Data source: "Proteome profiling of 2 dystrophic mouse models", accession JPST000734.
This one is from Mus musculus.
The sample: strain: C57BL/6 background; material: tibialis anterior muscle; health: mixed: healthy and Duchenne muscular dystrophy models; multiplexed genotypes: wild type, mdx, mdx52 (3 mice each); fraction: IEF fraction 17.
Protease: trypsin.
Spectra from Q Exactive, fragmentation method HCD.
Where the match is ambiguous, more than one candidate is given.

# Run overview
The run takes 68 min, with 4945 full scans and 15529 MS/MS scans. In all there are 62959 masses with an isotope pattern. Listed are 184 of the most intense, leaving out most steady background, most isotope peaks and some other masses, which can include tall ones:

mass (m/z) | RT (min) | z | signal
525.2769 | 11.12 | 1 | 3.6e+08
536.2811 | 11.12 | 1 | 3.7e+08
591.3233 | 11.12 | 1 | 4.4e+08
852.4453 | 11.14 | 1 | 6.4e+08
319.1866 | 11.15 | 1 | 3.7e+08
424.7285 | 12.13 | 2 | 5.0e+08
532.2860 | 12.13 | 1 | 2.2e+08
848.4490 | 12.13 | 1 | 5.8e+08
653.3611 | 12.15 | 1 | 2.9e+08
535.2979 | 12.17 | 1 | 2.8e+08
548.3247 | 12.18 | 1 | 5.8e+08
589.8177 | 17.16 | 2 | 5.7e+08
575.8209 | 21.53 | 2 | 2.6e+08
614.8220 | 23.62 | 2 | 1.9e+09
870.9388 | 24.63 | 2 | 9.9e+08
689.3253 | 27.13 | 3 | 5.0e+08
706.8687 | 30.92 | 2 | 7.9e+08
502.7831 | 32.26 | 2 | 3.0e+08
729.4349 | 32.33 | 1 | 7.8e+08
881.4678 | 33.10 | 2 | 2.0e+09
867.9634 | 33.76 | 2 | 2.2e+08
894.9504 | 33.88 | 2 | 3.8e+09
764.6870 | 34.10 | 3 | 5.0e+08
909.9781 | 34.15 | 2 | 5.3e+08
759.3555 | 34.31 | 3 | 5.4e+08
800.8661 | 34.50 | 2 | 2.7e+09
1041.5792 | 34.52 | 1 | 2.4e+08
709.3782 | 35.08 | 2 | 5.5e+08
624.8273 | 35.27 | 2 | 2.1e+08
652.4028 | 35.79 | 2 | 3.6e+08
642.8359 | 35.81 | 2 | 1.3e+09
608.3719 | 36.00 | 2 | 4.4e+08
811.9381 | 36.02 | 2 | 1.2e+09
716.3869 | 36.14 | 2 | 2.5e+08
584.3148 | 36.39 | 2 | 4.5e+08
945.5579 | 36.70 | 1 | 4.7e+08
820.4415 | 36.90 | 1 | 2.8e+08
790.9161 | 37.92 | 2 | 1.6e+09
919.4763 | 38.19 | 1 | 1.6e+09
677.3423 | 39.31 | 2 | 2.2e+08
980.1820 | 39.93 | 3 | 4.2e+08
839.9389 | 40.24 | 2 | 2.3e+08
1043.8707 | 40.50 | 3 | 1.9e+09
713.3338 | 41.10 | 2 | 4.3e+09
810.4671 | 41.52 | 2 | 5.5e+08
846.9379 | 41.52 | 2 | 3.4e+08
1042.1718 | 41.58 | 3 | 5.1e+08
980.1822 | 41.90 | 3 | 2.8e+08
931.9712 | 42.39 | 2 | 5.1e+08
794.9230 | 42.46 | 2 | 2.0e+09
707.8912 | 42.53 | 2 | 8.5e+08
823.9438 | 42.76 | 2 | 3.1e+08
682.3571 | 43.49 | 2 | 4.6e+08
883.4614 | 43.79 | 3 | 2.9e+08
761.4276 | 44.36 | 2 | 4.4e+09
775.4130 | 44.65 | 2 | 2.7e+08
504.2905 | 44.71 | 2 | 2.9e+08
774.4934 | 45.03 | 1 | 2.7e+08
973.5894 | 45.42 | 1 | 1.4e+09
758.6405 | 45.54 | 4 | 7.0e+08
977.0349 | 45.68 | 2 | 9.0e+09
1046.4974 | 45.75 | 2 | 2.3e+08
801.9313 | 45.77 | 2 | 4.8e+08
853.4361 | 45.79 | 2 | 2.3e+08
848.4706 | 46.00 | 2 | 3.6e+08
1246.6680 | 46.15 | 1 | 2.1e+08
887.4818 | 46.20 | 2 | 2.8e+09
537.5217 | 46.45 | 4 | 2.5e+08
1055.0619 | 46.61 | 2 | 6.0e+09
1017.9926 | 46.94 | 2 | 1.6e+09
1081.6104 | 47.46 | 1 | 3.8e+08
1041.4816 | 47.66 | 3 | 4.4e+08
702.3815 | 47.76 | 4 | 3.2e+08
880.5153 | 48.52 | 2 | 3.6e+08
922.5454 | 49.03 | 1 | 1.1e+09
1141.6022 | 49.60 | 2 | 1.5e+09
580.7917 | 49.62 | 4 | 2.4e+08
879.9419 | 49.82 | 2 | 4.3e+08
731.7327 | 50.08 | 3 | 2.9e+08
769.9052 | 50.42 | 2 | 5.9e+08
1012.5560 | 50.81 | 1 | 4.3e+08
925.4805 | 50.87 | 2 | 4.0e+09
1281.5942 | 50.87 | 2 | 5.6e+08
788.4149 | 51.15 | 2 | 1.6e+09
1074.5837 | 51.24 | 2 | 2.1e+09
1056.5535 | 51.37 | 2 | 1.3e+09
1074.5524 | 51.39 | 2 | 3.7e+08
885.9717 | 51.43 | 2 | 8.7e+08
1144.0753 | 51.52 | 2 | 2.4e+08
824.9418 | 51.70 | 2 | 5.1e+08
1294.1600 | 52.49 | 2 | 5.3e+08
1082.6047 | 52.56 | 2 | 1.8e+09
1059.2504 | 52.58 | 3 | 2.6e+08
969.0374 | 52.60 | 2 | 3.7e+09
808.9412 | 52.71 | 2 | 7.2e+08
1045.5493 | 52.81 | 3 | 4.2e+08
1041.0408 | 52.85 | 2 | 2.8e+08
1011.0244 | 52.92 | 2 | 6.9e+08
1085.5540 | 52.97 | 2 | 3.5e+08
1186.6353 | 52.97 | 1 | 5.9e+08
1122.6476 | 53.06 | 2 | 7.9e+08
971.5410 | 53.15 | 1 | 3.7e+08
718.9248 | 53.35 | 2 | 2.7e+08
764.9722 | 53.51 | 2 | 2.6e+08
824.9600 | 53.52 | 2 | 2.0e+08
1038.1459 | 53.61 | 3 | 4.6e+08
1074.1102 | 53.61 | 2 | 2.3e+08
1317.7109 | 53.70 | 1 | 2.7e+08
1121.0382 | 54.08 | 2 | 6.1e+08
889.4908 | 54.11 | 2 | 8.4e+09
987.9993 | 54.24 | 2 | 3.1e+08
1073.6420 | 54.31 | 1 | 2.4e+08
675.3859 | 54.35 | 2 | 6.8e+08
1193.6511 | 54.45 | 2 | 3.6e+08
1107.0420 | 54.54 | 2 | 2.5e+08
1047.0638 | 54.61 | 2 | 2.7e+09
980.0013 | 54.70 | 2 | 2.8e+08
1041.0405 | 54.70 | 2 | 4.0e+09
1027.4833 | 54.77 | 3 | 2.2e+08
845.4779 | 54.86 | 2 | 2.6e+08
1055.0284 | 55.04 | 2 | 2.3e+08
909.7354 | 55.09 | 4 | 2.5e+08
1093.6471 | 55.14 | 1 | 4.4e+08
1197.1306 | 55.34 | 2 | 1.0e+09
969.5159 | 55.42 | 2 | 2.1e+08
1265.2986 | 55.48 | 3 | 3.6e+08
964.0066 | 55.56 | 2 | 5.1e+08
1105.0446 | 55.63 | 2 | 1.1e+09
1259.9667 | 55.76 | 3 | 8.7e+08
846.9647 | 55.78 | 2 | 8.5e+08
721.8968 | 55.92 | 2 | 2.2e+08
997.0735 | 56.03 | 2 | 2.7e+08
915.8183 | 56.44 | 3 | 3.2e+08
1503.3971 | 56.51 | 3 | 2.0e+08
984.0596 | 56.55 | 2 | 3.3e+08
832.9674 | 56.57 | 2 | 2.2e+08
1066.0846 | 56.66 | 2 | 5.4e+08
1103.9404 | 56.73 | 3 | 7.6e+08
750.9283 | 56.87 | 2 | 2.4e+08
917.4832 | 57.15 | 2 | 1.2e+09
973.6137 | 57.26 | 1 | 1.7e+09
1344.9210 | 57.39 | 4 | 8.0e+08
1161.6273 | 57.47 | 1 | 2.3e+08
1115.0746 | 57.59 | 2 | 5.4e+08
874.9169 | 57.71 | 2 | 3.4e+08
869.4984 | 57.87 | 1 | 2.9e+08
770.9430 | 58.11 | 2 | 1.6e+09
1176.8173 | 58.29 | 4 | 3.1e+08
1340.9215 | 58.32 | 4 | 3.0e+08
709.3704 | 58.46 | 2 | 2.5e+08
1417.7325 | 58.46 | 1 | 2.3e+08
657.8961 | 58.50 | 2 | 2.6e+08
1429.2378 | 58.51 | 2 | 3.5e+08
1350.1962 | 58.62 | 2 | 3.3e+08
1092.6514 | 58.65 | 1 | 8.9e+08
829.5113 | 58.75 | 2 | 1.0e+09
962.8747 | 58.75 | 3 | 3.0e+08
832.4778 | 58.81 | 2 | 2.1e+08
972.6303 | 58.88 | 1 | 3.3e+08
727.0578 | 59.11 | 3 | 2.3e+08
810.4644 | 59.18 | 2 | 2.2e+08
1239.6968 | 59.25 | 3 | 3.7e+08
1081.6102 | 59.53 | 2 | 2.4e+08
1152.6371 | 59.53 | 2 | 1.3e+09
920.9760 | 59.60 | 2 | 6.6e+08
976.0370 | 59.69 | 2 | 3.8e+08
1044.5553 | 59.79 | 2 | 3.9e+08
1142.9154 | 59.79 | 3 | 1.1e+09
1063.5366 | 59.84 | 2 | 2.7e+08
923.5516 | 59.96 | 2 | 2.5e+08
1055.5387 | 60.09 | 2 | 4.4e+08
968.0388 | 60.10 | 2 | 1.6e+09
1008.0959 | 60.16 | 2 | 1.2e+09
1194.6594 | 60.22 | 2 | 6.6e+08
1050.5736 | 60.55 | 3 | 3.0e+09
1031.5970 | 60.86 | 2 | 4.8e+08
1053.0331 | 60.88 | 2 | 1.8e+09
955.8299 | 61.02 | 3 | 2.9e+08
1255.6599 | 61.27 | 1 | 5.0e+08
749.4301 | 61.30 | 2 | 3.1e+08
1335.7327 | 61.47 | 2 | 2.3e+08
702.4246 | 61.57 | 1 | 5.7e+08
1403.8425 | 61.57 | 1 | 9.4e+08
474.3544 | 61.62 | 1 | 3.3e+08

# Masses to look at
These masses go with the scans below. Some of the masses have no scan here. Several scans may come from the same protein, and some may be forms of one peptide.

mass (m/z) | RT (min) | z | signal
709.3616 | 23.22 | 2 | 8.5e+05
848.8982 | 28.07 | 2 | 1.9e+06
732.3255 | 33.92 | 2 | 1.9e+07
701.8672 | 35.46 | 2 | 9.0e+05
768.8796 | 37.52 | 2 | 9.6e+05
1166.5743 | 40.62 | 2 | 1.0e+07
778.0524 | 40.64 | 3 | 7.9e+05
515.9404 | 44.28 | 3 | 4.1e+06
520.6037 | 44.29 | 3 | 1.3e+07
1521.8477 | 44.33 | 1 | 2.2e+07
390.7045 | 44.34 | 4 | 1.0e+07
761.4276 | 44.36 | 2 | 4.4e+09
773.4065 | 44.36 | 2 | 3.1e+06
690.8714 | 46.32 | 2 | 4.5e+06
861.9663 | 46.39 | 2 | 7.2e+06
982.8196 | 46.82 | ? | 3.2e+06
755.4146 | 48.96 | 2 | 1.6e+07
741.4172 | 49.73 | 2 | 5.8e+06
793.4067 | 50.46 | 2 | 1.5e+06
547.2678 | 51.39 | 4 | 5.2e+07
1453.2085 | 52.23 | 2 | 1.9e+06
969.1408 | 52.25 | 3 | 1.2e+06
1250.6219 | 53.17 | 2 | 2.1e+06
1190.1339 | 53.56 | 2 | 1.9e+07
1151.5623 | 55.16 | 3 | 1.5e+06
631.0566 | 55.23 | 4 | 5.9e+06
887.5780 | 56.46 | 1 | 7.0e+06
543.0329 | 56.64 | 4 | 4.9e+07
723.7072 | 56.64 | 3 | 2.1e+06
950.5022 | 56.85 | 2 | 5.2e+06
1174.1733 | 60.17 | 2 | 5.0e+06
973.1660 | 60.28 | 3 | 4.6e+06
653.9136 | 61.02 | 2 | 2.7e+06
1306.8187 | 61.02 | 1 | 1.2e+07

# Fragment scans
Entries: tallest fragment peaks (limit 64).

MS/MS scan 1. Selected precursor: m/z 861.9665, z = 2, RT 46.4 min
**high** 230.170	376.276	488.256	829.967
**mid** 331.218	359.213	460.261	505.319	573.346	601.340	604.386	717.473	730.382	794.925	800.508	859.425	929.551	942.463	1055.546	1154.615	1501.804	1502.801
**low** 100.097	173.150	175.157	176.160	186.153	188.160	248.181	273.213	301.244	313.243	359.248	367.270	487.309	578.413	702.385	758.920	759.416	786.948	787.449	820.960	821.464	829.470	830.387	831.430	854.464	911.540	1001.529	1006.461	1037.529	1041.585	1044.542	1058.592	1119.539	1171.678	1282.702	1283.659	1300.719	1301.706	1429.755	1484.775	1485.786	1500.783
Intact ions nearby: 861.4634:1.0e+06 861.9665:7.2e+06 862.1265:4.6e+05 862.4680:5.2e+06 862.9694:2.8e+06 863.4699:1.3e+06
Call: [+229.1629]-EELEEM[+15.9949]LVEK[+229.1629], confident
Protein: Small ribosomal subunit protein uS9m (Mrps9, Q9D7N3)
Peak labels:
230.170  tag ion
331.218  a1
359.213  b1
359.248  y1-NH3
376.276  y1
460.261  a2
487.309  y2-H2O
488.256  b2
505.319  y2
573.346  a3
601.340  b3
604.386  y3
702.385  a4
717.473  y4
730.382  b4
800.508  y5-CH4SO
829.967  precursor-CH4SO^2
831.430  a5
859.425  b5
929.551  y6-CH4SO
942.463  b6-CH4SO
1006.461  b6
1055.546  b7-CH4SO
1058.592  y7-CH4SO
1119.539  b7
1154.615  b8-CH4SO
1171.678  y8-CH4SO
1283.659  b9-CH4SO
1300.719  y9-CH4SO

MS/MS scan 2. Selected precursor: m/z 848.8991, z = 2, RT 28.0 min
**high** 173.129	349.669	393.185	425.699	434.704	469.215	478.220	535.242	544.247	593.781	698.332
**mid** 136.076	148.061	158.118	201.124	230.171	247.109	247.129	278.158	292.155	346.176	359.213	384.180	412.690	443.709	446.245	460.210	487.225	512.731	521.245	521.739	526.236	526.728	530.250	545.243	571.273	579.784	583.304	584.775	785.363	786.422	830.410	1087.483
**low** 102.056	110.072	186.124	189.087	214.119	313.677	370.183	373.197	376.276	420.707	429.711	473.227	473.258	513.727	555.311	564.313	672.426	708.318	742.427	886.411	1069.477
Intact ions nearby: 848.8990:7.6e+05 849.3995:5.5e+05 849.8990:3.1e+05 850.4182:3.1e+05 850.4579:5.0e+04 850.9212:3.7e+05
Call: [+229.1629]-ESHDSTSNVYTVE, confident
Protein: Myosin-binding protein C, fast-type (Mybpc2, Q5XKE0)
Peak labels:
102.056  imm E
110.072  imm H
136.076  imm Y
148.061  y1
173.129  internal TV-CO
186.124  internal NV-CO
189.087  internal ST
201.124  internal TV
214.119  internal NV
230.171  tag ion
247.129  y2
359.213  b1
434.704  b6-H2O^2
443.709  b6^2
446.245  b2
478.220  b7-H2O^2
487.225  b7^2
535.242  b8-H2O^2
544.247  b8^2
555.311  a3
583.304  b3
584.775  b9-H2O^2
593.781  b9^2
698.332  b4
785.363  b5
886.411  b6
1069.477  b8-H2O
1087.483  b8

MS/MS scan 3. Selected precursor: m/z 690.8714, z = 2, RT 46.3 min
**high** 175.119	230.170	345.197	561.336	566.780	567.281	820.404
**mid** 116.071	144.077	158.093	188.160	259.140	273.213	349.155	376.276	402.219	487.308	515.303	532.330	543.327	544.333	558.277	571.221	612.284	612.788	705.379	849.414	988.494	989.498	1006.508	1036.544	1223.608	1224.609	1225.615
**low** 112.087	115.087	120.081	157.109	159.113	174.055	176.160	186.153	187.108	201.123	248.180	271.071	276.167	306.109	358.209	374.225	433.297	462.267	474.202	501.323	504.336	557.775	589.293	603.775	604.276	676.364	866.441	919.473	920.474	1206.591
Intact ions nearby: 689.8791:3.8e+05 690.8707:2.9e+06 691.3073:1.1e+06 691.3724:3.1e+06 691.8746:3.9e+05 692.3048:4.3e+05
Call: [+229.1629]-DGIW[+3.9949]DVSVTR, fairly confident
Protein: WD repeat-containing protein 37 (Wdr37, Q8CBE3)
Peak labels:
112.087  imm R-NH3
157.109  y1-H2O
158.093  y1-NH3
159.113  internal VS-CO
175.119  y1
187.108  internal VS
201.123  internal VT
230.170  tag ion
259.140  y2-NH3
276.167  y2
306.109  internal W[+3.9949]D
345.197  b1
358.209  y3-NH3
374.225  a2
402.219  b2
462.267  y4
487.308  a3
515.303  b3
543.327  y5-H2O
561.336  y5
676.364  y6
705.379  b4
820.404  b5
849.414  y7-NH3
866.441  y7
919.473  b6
920.474  b6 iso1
988.494  b7-H2O
1006.508  b7
1036.544  y9

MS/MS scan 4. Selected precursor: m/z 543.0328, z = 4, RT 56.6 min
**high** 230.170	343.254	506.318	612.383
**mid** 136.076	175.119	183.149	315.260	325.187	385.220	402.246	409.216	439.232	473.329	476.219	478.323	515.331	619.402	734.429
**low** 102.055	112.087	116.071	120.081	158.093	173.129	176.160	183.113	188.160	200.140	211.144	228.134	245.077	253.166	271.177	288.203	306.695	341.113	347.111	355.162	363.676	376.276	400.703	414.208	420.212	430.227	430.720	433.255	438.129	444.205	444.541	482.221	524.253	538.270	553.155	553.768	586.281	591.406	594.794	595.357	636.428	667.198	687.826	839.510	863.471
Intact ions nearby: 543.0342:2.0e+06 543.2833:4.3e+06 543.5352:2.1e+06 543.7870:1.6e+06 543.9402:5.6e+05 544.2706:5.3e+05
Call: [+229.1629]-LYIDETVNDNIPLNLR and a calcium ion in place of two protons (+37.947 Da), position not fixed by the fragments, fairly confident
Protein: Fibrinogen beta chain (Fgb, Q8K0E8)
Peak labels:
102.055  imm E
112.087  imm R-NH3
136.076  imm Y
158.093  y1-NH3
175.119  y1
183.149  internal IP-CO
200.140  internal NI-CO
211.144  internal IP
228.134  internal NI
230.170  tag ion
245.077  internal DE
271.177  y2-NH3
288.203  y2
306.695  y5^2
315.260  a1
325.187  internal NIP
343.254  b1
385.220  y3-NH3
402.246  y3
478.323  a2
506.318  b2
515.331  y4
553.768  y9^2
591.406  a3
594.794  y10-NH3^2
595.357  y5-NH3
612.383  y5
619.402  b3
734.429  b4
839.510  y7
863.471  b5

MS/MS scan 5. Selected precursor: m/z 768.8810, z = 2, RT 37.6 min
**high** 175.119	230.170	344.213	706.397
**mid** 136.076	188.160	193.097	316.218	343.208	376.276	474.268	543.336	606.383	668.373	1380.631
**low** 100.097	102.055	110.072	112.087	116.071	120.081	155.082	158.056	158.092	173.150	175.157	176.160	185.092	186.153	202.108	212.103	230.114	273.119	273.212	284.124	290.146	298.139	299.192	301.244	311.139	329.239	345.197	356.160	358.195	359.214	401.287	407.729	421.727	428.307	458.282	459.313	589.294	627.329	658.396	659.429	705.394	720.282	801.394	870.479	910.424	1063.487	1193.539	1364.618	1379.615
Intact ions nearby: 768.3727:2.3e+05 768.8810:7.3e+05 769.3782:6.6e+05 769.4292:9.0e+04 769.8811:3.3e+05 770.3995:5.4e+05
Call: [+229.1629]-NPGESSFDLADR, confident
Protein: Extracellular superoxide dismutase [Cu-Zn] (Sod3, O09164)
Peak labels:
102.055  imm E
112.087  imm R-NH3
120.081  imm F
158.092  y1-NH3
175.119  y1
230.170  tag ion
273.119  y2-NH3
284.124  internal PGE
290.146  y2
316.218  a1
344.213  b1
474.268  y4
589.294  y5
627.329  b4
801.394  b6
910.424  y8
1063.487  b8
1193.539  y11

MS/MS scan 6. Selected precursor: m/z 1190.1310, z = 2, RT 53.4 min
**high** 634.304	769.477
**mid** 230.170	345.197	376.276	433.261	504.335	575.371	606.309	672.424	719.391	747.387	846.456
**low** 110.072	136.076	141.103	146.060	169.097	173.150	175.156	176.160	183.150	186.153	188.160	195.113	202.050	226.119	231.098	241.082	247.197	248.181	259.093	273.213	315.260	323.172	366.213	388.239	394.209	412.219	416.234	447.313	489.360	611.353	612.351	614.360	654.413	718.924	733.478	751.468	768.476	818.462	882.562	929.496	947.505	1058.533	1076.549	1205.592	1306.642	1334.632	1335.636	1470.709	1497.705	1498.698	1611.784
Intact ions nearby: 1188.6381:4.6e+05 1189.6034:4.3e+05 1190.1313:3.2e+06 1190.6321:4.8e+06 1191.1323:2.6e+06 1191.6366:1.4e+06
Call: [+229.1629]-DAW[+31.9898]LVTEEEYIPPAGAK[+229.1629], fairly confident
Protein: Proteasome adapter and scaffold protein ECM29 (Ecpas, Q6PDI5)
Peak labels:
136.076  imm Y
141.103  internal PA-CO
169.097  internal PA
195.113  internal PP
226.119  internal PAG
230.170  tag ion
231.098  internal TE
241.082  internal EE-H2O
259.093  internal EE
323.172  internal PPAG
345.197  b1
376.276  y1
388.239  a2
394.209  internal PPAGA
416.234  b2
447.313  y2
504.335  y3
575.371  y4
606.309  a3
634.304  b3
672.424  y5
719.391  a4
747.387  b4
769.477  y6
818.462  a5
846.456  b5
882.562  y7
929.496  b6-H2O
947.505  b6
1058.533  b7-H2O
1076.549  b7
1205.592  b8
1306.642  a9
1334.632  b9
1335.636  b9 iso1
1497.705  b10
1498.698  b10 iso1

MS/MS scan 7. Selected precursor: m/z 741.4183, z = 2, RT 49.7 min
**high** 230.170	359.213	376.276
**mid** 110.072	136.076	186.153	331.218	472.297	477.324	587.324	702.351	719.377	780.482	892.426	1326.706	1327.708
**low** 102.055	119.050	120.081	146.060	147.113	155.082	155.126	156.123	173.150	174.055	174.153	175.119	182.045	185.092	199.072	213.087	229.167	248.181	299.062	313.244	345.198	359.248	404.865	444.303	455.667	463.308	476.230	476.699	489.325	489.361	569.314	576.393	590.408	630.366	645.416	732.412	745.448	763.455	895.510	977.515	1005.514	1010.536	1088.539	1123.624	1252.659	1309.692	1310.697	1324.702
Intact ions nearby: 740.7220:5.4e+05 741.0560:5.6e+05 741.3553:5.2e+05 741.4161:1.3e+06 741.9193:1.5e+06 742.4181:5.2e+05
Call: [+229.1629]-ELDDW[+3.9949]LTK[+229.1629], fairly confident
Protein: Dystrophin (Dmd, P11531)
Peak labels:
102.055  imm E
230.170  tag ion
331.218  a1
359.213  b1
359.248  y1-NH3
376.276  y1
444.303  a2
472.297  b2
477.324  y2
569.314  b3-H2O
587.324  b3
590.408  y3
702.351  b4
732.412  precursor-H2O^2
763.455  y4-NH3
780.482  y4
892.426  b5
895.510  y5
977.515  a6
1005.514  b6
1010.536  y6
1088.539  b7-H2O
1123.624  y7

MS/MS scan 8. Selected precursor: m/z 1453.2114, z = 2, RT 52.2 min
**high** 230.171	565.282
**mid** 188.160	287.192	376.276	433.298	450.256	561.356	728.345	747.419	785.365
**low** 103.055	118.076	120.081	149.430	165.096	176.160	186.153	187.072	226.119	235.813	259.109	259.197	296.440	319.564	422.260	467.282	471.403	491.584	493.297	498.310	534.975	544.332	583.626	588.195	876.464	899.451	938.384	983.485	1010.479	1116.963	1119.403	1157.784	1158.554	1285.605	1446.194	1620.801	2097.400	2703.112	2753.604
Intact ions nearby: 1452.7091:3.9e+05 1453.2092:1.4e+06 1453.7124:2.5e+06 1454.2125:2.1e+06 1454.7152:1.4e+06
Call: [+229.1629]-GYDYGPQFQGIC[+57.0215]EATLEGEQGK[+229.1629], confident
Protein: Fatty acid synthase (Fasn, P19096)
Peak labels:
120.081  imm F
187.072  internal EG
226.119  internal PQ
230.171  tag ion
259.197  a1
287.192  b1
376.276  y1
422.260  a2
433.298  y2
450.256  b2
544.332  y3-NH3
561.356  y3
565.282  b3
728.345  b4
747.419  y5
785.365  b5
876.464  y6
1010.479  b7
1285.605  b9
1620.801  y13

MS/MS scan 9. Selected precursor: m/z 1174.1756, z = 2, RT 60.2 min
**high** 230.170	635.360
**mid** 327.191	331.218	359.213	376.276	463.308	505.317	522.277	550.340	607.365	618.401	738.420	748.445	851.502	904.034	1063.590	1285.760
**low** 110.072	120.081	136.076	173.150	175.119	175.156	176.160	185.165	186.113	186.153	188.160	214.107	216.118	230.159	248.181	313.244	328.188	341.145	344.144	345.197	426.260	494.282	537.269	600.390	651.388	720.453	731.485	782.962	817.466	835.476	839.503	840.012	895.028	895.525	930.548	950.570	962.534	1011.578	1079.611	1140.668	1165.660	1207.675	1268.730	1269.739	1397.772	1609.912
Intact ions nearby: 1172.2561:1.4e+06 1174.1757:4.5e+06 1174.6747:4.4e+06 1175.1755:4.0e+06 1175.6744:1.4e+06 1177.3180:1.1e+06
Call: [+229.1629]-IIVDELK[+100.0160]QEVISTSSK[+229.1629], fairly confident
Protein: Small ribosomal subunit protein RACK1 (Rack1, P68040)
Peak labels:
230.170  tag ion
328.188  internal IVD
344.144  internal VDE
376.276  y1
463.308  y2
550.340  y3
651.388  y4
738.420  y5
851.502  y6
950.570  y7
1079.611  y8
1140.668  b7
1165.660  precursor-NH3^2
1207.675  y9
1268.730  b8
1269.739  b8 iso1
1397.772  b9
1609.912  b11

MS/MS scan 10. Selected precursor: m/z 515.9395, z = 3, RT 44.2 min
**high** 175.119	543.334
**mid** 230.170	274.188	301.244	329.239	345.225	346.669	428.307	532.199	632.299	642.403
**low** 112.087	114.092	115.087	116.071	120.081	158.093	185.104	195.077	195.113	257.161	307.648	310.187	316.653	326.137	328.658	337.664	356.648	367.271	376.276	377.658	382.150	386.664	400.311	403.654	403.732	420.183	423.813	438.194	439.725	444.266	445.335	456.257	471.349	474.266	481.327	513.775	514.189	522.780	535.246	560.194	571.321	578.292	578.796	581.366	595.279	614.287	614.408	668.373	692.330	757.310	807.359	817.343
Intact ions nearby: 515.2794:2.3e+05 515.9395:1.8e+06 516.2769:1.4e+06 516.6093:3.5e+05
Call: [+229.1629]-VVDVPDPPEAVR with an aluminium ion in place of three protons (+23.958 Da); the site is not settled, fairly confident
Protein: Myosin-binding protein C, fast-type (Mybpc2, Q5XKE0)
Peak labels:
112.087  imm R-NH3
158.093  y1-NH3
175.119  y1
195.113  internal PP
230.170  tag ion
257.161  y2-NH3
274.188  y2
301.244  a1
329.239  b1
345.225  y3
400.311  a2
428.307  b2
456.257  y4-H2O
474.266  y4
543.334  b3
560.194  internal PD[+23.9581]PPE
571.321  y5
614.408  a4
642.403  b4
668.373  y6
807.359  y7

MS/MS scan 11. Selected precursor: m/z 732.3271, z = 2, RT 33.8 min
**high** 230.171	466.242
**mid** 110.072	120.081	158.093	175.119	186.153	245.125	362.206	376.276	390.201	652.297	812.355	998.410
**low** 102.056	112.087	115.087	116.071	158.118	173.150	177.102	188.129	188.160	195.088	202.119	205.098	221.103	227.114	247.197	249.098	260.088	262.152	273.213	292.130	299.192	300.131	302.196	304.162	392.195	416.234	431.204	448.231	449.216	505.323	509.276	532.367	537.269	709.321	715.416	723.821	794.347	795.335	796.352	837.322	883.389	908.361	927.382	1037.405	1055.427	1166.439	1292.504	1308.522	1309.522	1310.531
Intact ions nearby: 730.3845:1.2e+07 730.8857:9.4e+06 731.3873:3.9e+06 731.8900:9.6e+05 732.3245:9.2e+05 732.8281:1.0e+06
Call: [+229.1629]-C[+57.0215]FDGSSDGFSR, confident
Protein: Cartilage intermediate layer protein 2 (Cilp2, D3Z7H8)
Peak labels:
112.087  imm R-NH3
120.081  imm F
158.093  y1-NH3
175.119  y1
177.102  internal GF-CO
205.098  internal GF
230.171  tag ion
245.125  y2-NH3
260.088  internal DGS
262.152  y2
292.130  internal GFS
362.206  a1
390.201  b1
392.195  y3-NH3
448.231  y4-H2O
449.216  y4-NH3
466.242  y4
509.276  a2
537.269  b2
652.297  b3
709.321  b4
794.347  y8-H2O
795.335  y8-NH3
796.352  b5
812.355  y8
883.389  b6
927.382  y9
998.410  b7
1055.427  b8

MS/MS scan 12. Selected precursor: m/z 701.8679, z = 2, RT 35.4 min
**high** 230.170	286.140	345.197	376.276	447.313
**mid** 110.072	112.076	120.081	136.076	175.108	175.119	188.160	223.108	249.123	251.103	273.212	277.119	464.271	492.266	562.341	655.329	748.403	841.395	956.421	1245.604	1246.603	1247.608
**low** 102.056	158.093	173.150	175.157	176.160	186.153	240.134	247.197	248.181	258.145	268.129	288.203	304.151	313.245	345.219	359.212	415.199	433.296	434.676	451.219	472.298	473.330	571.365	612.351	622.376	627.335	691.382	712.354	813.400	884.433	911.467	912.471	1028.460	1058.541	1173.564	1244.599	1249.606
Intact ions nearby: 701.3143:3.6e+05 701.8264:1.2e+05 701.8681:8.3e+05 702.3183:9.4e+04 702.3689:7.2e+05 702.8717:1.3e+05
Call: [+229.1629]-DFYGEDAK[+229.1629], confident
Protein: Aldehyde dehydrogenase, dimeric NADP-preferring (Aldh3a1, P47739)
Peak labels:
102.056  imm E
120.081  imm F
136.076  imm Y
230.170  tag ion
345.197  b1
376.276  y1
447.313  y2
464.271  a2
492.266  b2
562.341  y3
627.335  a3
655.329  b3
691.382  y4
712.354  b4
748.403  y5
813.400  a5
841.395  b5
911.467  y6
956.421  b6
1058.541  y7

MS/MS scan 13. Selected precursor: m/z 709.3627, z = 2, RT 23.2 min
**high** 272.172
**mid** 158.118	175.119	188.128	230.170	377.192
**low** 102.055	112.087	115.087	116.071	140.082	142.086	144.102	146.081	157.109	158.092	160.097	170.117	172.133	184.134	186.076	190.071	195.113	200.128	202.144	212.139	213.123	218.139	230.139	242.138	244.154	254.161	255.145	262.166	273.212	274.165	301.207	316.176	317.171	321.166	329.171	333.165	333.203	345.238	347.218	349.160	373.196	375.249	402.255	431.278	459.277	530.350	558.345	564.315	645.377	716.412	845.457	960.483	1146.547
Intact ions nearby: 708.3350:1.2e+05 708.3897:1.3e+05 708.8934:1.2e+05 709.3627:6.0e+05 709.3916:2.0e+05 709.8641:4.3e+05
Call: [+229.1629]-ATGVSAEDADPR, confident
Protein: Oxidation resistance protein 1 (Oxr1, Q4KMM3)
Peak labels:
102.055  imm E
112.087  imm R-NH3
157.109  y1-H2O
158.092  y1-NH3
175.119  y1
230.170  tag ion
254.161  y2-H2O
255.145  y2-NH3
272.172  y2
273.212  a1
301.207  b1
402.255  b2
431.278  a3
459.277  b3
530.350  a4
558.345  b4
645.377  b5
716.412  b6
845.457  b7
960.483  b8
1146.547  b10

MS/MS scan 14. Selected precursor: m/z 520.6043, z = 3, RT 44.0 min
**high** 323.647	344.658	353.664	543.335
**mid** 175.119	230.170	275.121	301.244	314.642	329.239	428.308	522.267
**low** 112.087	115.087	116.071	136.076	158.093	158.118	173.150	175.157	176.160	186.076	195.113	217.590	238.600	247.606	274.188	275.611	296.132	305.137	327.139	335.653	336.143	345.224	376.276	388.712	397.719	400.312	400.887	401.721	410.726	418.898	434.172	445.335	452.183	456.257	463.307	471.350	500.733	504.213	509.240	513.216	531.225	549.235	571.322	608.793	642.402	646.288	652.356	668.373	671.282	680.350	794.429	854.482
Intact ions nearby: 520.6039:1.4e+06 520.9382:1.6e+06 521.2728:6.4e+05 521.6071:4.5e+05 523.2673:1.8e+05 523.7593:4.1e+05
Against scan 10, the neutral mass is about 13.99 Da heavier. The peaks in common include that scan's b1, b2, b3, b4, y1, y2 and y3.
Call: [+229.1629]-VVDVPDPPEAVR with a calcium ion in place of two protons (+37.947 Da); the site is not settled, fairly confident
Protein: Myosin-binding protein C, fast-type (Mybpc2, Q5XKE0)
Peak labels:
112.087  imm R-NH3
158.093  y1-NH3
175.119  y1
195.113  internal PP
230.170  tag ion
247.606  y4-H2O^2
274.188  y2
296.132  y5-H2O^2
301.244  a1
305.137  y5^2
329.239  b1
344.658  y6-H2O^2
345.224  y3
353.664  y6^2
400.312  a2
428.308  b2
509.240  y9^2
543.335  b3
642.402  b4
854.482  b6

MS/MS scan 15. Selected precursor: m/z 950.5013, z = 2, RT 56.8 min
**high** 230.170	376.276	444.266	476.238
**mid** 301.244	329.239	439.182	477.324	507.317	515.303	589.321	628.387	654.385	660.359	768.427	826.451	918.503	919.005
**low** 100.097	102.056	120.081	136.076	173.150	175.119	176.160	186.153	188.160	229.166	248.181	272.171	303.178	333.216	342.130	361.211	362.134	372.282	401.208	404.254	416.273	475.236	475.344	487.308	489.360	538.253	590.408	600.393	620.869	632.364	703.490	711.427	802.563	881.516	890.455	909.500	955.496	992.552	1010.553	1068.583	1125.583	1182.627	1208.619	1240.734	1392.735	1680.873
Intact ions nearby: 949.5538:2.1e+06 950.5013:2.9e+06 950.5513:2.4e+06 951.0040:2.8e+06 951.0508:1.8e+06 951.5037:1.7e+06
Call: [+229.1629]-VDALM[+15.9949]DEINFMK[+229.1629], confident
Protein: Keratin, type II cytoskeletal 5 (Krt5, Q922U2) (or a close relative), a common contaminant
Peak labels:
102.056  imm E
120.081  imm F
230.170  tag ion
301.244  a1
329.239  b1
376.276  y1
416.273  a2
444.266  b2
487.308  a3
507.317  y2
515.303  b3
600.393  a4
628.387  b4
654.385  y3
711.427  b5-CH4SO
768.427  y4
826.451  b6-CH4SO
881.516  y5
890.455  b6
918.503  precursor-CH4SO^2
919.005  precursor-CH4SO^2 iso1
955.496  b7-CH4SO
992.552  y6-H2O
1010.553  y6
1068.583  b8-CH4SO
1125.583  y7
1182.627  b9-CH4SO
1208.619  y8-CH4SO
1392.735  y10-CH4SO

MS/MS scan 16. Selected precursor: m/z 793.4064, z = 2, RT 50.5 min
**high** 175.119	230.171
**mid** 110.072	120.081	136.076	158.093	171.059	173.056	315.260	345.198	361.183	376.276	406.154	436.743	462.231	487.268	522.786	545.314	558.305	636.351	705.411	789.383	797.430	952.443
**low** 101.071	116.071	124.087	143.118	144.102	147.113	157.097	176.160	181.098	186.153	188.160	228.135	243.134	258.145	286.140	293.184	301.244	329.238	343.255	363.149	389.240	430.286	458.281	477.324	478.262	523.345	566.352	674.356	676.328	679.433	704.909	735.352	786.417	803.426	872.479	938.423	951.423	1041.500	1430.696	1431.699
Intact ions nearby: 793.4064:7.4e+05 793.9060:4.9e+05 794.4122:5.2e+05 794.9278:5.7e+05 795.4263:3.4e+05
Call: [+229.1629]-LSDEDYAQFIR, confident
Protein: Small ribosomal subunit protein uS9m (Mrps9, Q9D7N3)
Peak labels:
101.071  imm Q
120.081  imm F
136.076  imm Y
158.093  y1-NH3
175.119  y1
230.171  tag ion
315.260  a1
343.255  b1
430.286  b2
545.314  b3
674.356  b4
789.383  b5
797.430  y6
952.443  b6
1041.500  y8

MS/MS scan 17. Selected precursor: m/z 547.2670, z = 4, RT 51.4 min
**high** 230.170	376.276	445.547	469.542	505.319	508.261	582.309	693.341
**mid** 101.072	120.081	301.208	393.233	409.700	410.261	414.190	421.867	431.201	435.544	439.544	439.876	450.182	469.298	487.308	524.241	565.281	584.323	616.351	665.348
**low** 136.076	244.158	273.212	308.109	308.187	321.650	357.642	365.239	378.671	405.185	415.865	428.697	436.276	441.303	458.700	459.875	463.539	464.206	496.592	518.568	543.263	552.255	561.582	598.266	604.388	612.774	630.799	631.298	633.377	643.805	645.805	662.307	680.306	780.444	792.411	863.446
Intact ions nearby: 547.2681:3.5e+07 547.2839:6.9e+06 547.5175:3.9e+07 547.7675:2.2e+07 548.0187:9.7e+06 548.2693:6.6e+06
Call: [+229.1629]-YDGQVAVFGSDFQEK[+229.1629] + a calcium ion in place of two protons (+37.947 Da) (site open), fairly confident
Protein: Ubiquitin-like modifier-activating enzyme 1 (Uba1, Q02053)
Peak labels:
101.072  imm Q
120.081  imm F
136.076  imm Y
230.170  tag ion
244.158  y2-H2O^2
308.187  y3-H2O^2
365.239  a1
376.276  y1
393.233  b1
458.700  y5-NH3^2
487.308  y2-H2O
505.319  y2
508.261  b2
565.281  b3
612.774  y8^2
616.351  y3-NH3
633.377  y3
662.307  y9^2
665.348  a4
693.341  b4
780.444  y4
792.411  b5
863.446  b6

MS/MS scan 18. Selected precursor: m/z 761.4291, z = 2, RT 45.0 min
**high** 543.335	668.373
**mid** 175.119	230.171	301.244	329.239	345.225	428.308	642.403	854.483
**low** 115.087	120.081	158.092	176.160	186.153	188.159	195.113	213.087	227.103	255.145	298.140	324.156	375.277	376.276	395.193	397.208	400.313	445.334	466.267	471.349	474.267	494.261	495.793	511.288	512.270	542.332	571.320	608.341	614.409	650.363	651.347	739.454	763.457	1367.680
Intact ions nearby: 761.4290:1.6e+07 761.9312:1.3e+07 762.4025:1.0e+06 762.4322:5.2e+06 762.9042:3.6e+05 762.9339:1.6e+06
Relative to scan 10, the neutral mass is about 23.95 Da lighter. The peaks in common include scan 10's b2, b3, b4, y1, y3, y4, y5 and y6.
Call: [+229.1629]-VVDVPDPPEAVR, confident
Protein: Myosin-binding protein C, fast-type (Mybpc2, Q5XKE0)
Peak labels:
158.092  y1-NH3
175.119  y1
195.113  internal PP
213.087  internal PD
227.103  internal PE
230.171  tag ion
298.140  internal PEA
301.244  a1
324.156  internal PPE
329.239  b1
345.225  y3
395.193  internal PPEA
397.208  internal PEAV
400.313  a2
428.308  b2
474.267  y4
494.261  internal PPEAV
543.335  b3
571.320  y5
614.409  a4
642.403  b4
650.363  y6-H2O
651.347  y6-NH3
668.373  y6
739.454  b5
854.483  b6

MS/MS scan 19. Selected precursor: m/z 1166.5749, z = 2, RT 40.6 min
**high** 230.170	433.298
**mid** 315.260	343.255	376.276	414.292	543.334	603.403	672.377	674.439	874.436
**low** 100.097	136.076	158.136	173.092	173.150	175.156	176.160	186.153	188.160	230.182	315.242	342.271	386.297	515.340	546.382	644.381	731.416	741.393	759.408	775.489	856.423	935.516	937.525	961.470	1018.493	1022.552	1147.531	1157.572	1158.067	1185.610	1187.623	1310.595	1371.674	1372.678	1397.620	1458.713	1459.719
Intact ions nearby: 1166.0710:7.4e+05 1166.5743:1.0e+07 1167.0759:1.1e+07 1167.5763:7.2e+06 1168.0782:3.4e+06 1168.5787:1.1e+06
Call: [+229.1629]-IAEESDSGEYSC[+57.0215]TAGIGK[+229.1629], confident
Protein: Platelet endothelial cell adhesion molecule (Pecam1, Q08481)
Peak labels:
136.076  imm Y
173.092  internal TA
230.170  tag ion
315.260  a1
343.255  b1
376.276  y1
386.297  a2
414.292  b2
433.298  y2
515.340  a3
543.334  b3
546.382  y3
603.403  y4
644.381  a4
672.377  b4
674.439  y5
731.416  a5
741.393  b5-H2O
759.408  b5
775.489  y6
856.423  b6-H2O
874.436  b6
935.516  y7
961.470  b7
1018.493  b8
1022.552  y8
1147.531  b9
1157.572  precursor-H2O^2
1158.067  precursor-NH3^2
1185.610  y9
1310.595  b10
1371.674  y11
1397.620  b11
1458.713  y12
1459.719  y12 iso1

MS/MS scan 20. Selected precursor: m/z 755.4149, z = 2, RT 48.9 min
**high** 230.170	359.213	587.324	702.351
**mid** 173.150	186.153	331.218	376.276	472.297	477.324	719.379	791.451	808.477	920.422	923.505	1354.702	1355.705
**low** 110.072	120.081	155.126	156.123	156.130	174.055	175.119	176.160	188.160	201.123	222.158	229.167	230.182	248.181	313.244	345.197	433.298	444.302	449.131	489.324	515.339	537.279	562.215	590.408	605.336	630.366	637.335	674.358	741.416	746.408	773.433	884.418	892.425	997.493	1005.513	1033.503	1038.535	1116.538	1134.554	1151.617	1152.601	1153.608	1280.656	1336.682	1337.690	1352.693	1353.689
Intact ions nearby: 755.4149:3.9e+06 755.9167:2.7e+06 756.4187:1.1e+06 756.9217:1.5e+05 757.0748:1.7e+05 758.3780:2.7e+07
Relative to scan 7, the neutral mass is about 27.99 Da heavier. The peaks in common include that scan's b1, b2, b3, b4, y1, y2 and y3. Moved by the same mass: that scan's b5 to 920.422, b6 to 1033.503, y4 to 808.477, y5 to 923.505, y6 to 1038.535.
Call: [+229.1629]-ELDDW[+31.9898]LTK[+229.1629], fairly confident
Protein: Dystrophin (Dmd, P11531)
Peak labels:
230.170  tag ion
331.218  a1
359.213  b1
376.276  y1
444.302  a2
449.131  internal DDW[+31.9898]
472.297  b2
477.324  y2
562.215  internal LDDW[+31.9898]
587.324  b3
590.408  y3
674.358  a4
702.351  b4
746.408  precursor-H2O^2
791.451  y4-NH3
808.477  y4
892.425  a5
920.422  b5
923.505  y5
1005.513  a6
1033.503  b6
1038.535  y6
1116.538  b7-H2O
1134.554  b7
1151.617  y7

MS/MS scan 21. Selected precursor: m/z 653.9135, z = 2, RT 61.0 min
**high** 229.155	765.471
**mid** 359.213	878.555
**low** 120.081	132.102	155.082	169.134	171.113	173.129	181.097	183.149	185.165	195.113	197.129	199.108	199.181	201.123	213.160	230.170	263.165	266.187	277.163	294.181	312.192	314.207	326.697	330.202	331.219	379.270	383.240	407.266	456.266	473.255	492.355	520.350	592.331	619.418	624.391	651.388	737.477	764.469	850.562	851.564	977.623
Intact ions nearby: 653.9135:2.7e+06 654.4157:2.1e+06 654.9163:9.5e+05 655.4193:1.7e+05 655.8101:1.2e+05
Call: [+229.1629]-EPPVLIVTPL, confident
Protein: Myosin-binding protein C, fast-type (Mybpc2, Q5XKE0)
Peak labels:
132.102  y1
169.134  internal PV-CO
171.113  internal TP-CO
173.129  internal VT-CO
181.097  internal TP-H2O
185.165  internal VL-CO
195.113  internal PP
197.129  internal PV
199.108  internal TP
201.123  internal VT
213.160  internal VL
229.155  y2
230.170  tag ion
294.181  internal PPV
312.192  y3-H2O
314.207  internal IVT
330.202  y3
331.219  a1
359.213  b1
407.266  internal PPVL
456.266  b2
520.350  internal PPVLI
619.418  internal PPVLIV
737.477  a5
765.471  b5
850.562  a6
851.564  y8
878.555  b6
977.623  b7

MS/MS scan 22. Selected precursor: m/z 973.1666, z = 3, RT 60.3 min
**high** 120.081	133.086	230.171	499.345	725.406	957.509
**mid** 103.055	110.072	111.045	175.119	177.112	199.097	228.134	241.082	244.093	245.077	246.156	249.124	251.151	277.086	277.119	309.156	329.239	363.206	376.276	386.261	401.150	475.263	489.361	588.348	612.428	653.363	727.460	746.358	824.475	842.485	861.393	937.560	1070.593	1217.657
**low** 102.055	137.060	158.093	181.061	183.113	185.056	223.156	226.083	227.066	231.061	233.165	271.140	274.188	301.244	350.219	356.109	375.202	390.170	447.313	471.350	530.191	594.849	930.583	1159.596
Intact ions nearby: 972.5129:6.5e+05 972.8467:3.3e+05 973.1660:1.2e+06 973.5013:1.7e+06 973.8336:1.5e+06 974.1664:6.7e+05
Call: [+229.1629]-VGIIDDDIFEEDENFLVHLSNVR, confident
Protein: Sodium/calcium exchanger 1 (Slc8a1, P70414)
Peak labels:
102.055  imm E
110.072  imm H
120.081  imm F
158.093  y1-NH3
175.119  y1
223.156  internal HL-CO
226.083  internal EN-H2O
227.066  internal ED-H2O
230.171  tag ion
231.061  internal DD
244.093  internal EN
245.077  internal ED
249.124  internal FE-CO
251.151  internal HL
274.188  y2
277.119  internal FE
301.244  a1
329.239  b1
350.219  internal LVH
363.206  y6^2
375.202  internal NFL
386.261  b2
471.350  a3
475.263  y4
499.345  b3
588.348  y5
612.428  b4
725.406  y6
727.460  b5
824.475  y7
842.485  b6
937.560  y8
957.509  b7
1070.593  b8
1217.657  b9

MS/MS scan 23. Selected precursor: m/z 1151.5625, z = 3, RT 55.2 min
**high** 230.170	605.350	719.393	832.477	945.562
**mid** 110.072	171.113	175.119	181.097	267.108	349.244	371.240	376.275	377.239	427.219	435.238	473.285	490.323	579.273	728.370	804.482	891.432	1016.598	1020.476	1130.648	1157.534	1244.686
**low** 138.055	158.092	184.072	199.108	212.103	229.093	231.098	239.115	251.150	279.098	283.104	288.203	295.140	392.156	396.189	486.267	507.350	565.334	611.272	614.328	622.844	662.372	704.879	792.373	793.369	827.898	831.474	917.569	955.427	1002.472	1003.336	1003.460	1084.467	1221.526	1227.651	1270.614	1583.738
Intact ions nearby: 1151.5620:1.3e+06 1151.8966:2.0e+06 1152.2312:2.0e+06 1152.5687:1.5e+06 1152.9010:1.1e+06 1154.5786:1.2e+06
Call: [+229.1629]-FLDGGLLANNPTLDAM[+15.9949]TEIHEYNQDM[+15.9949]IR, confident
Protein: 85/88 kDa calcium-independent phospholipase A2 (Pla2g6, P97819)
Peak labels:
110.072  imm H
158.092  y1-NH3
171.113  internal GL
175.119  y1
181.097  internal PT-H2O
199.108  internal PT
212.103  internal NP
229.093  internal NN
230.170  tag ion
231.098  internal TE
239.115  internal HE-CO
251.150  internal IH
267.108  internal HE
288.203  y2
349.244  a1
371.240  y3-CH4SO
377.239  b1
427.219  internal PTLD
435.238  y3
486.267  y4-CH4SO
490.323  b2
579.273  y9-CH4SO^2
605.350  b3
611.272  y9^2
614.328  y5-CH4SO
662.372  b4
719.393  b5
728.370  y6-CH4SO
792.373  y6
804.482  a6
832.477  b6
891.432  y7-CH4SO
917.569  a7
945.562  b7
955.427  y7
1016.598  b8
1020.476  y8-CH4SO
1084.467  y8
1130.648  b9
1157.534  y9-CH4SO
1221.526  y9
1227.651  b10-NH3
1244.686  b10
1270.614  y10-CH4SO

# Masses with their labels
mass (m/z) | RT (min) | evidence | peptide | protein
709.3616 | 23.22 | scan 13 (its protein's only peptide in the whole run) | [+229.1629]-ATGVSAEDADPR | Oxr1 (rests on one peptide)
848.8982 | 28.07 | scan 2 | [+229.1629]-ESHDSTSNVYTVE | Mybpc2
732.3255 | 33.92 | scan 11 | [+229.1629]-C[+57.0215]FDGSSDGFSR | Cilp2
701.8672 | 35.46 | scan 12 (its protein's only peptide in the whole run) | [+229.1629]-DFYGEDAK[+229.1629] | Aldh3a1 (rests on one peptide)
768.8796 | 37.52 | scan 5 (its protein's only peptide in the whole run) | [+229.1629]-NPGESSFDLADR | Sod3 (rests on one peptide)
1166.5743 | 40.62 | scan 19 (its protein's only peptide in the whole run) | [+229.1629]-IAEESDSGEYSC[+57.0215]TAGIGK[+229.1629] | Pecam1 (rests on one peptide)
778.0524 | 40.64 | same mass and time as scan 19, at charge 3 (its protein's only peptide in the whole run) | [+229.1629]-IAEESDSGEYSC[+57.0215]TAGIGK[+229.1629] | Pecam1 (rests on one peptide)
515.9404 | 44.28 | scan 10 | [+229.1629]-VVDVPDPPEAVR, carrying an aluminium ion in place of three protons (+23.958 Da) at an undetermined site | Mybpc2
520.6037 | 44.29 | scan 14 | [+229.1629]-VVDVPDPPEAVR with a calcium ion in place of two protons (+37.947 Da); the site is not settled | Mybpc2
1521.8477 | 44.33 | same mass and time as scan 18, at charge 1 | [+229.1629]-VVDVPDPPEAVR | Mybpc2
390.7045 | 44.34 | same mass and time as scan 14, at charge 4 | [+229.1629]-VVDVPDPPEAVR with a calcium ion in place of two protons (+37.947 Da); the site is not settled | Mybpc2
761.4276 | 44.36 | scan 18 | [+229.1629]-VVDVPDPPEAVR | Mybpc2
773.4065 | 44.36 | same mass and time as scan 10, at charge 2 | [+229.1629]-VVDVPDPPEAVR with an aluminium ion in place of three protons (+23.958 Da) (unlocalised) | Mybpc2
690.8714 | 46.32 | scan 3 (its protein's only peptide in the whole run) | [+229.1629]-DGIW[+3.9949]DVSVTR | Wdr37 (rests on one peptide)
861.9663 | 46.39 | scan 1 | [+229.1629]-EELEEM[+15.9949]LVEK[+229.1629] | Mrps9
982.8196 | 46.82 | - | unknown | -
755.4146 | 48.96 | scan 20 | [+229.1629]-ELDDW[+31.9898]LTK[+229.1629] | Dmd
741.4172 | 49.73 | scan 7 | [+229.1629]-ELDDW[+3.9949]LTK[+229.1629] | Dmd
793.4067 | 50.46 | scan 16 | [+229.1629]-LSDEDYAQFIR | Mrps9
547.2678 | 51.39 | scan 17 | [+229.1629]-YDGQVAVFGSDFQEK[+229.1629] with a calcium ion in place of two protons (+37.947 Da) (unlocalised) | Uba1
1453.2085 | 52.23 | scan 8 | [+229.1629]-GYDYGPQFQGIC[+57.0215]EATLEGEQGK[+229.1629] | Fasn
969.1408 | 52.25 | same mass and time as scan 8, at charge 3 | [+229.1629]-GYDYGPQFQGIC[+57.0215]EATLEGEQGK[+229.1629] | Fasn
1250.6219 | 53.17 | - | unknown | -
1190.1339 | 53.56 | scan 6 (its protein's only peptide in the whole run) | [+229.1629]-DAW[+31.9898]LVTEEEYIPPAGAK[+229.1629] | Ecpas (rests on one peptide)
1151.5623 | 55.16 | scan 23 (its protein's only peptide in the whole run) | [+229.1629]-FLDGGLLANNPTLDAM[+15.9949]TEIHEYNQDM[+15.9949]IR | Pla2g6 (rests on one peptide)
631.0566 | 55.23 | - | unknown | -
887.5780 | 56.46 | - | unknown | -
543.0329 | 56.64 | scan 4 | [+229.1629]-LYIDETVNDNIPLNLR plus a calcium ion in place of two protons (+37.947 Da), site not determined | Fgb
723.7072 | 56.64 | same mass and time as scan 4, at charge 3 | [+229.1629]-LYIDETVNDNIPLNLR with a calcium ion in place of two protons (+37.947 Da); the site is not settled | Fgb
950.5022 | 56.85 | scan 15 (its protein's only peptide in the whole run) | [+229.1629]-VDALM[+15.9949]DEINFMK[+229.1629] | Krt5 (or a close relative), a contaminant (rests on one peptide)
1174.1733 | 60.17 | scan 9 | [+229.1629]-IIVDELK[+100.0160]QEVISTSSK[+229.1629] | Rack1
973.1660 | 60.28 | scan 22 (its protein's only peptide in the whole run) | [+229.1629]-VGIIDDDIFEEDENFLVHLSNVR | Slc8a1 (rests on one peptide)
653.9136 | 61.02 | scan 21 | [+229.1629]-EPPVLIVTPL | Mybpc2
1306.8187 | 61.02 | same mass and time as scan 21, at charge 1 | [+229.1629]-EPPVLIVTPL | Mybpc2

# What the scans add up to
- Scans 1 and 16: 2 peptides of Small ribosomal subunit protein uS9m (Mrps9, Q9D7N3). These scans cover residues 197-217 of its 390 residues.
- Scans 2, 10, 14, 18 and 21: 3 peptides of Myosin-binding protein C, fast-type (Mybpc2, Q5XKE0). These scans cover residues 104-116, 338-347 and 630-641 of its 1136 residues.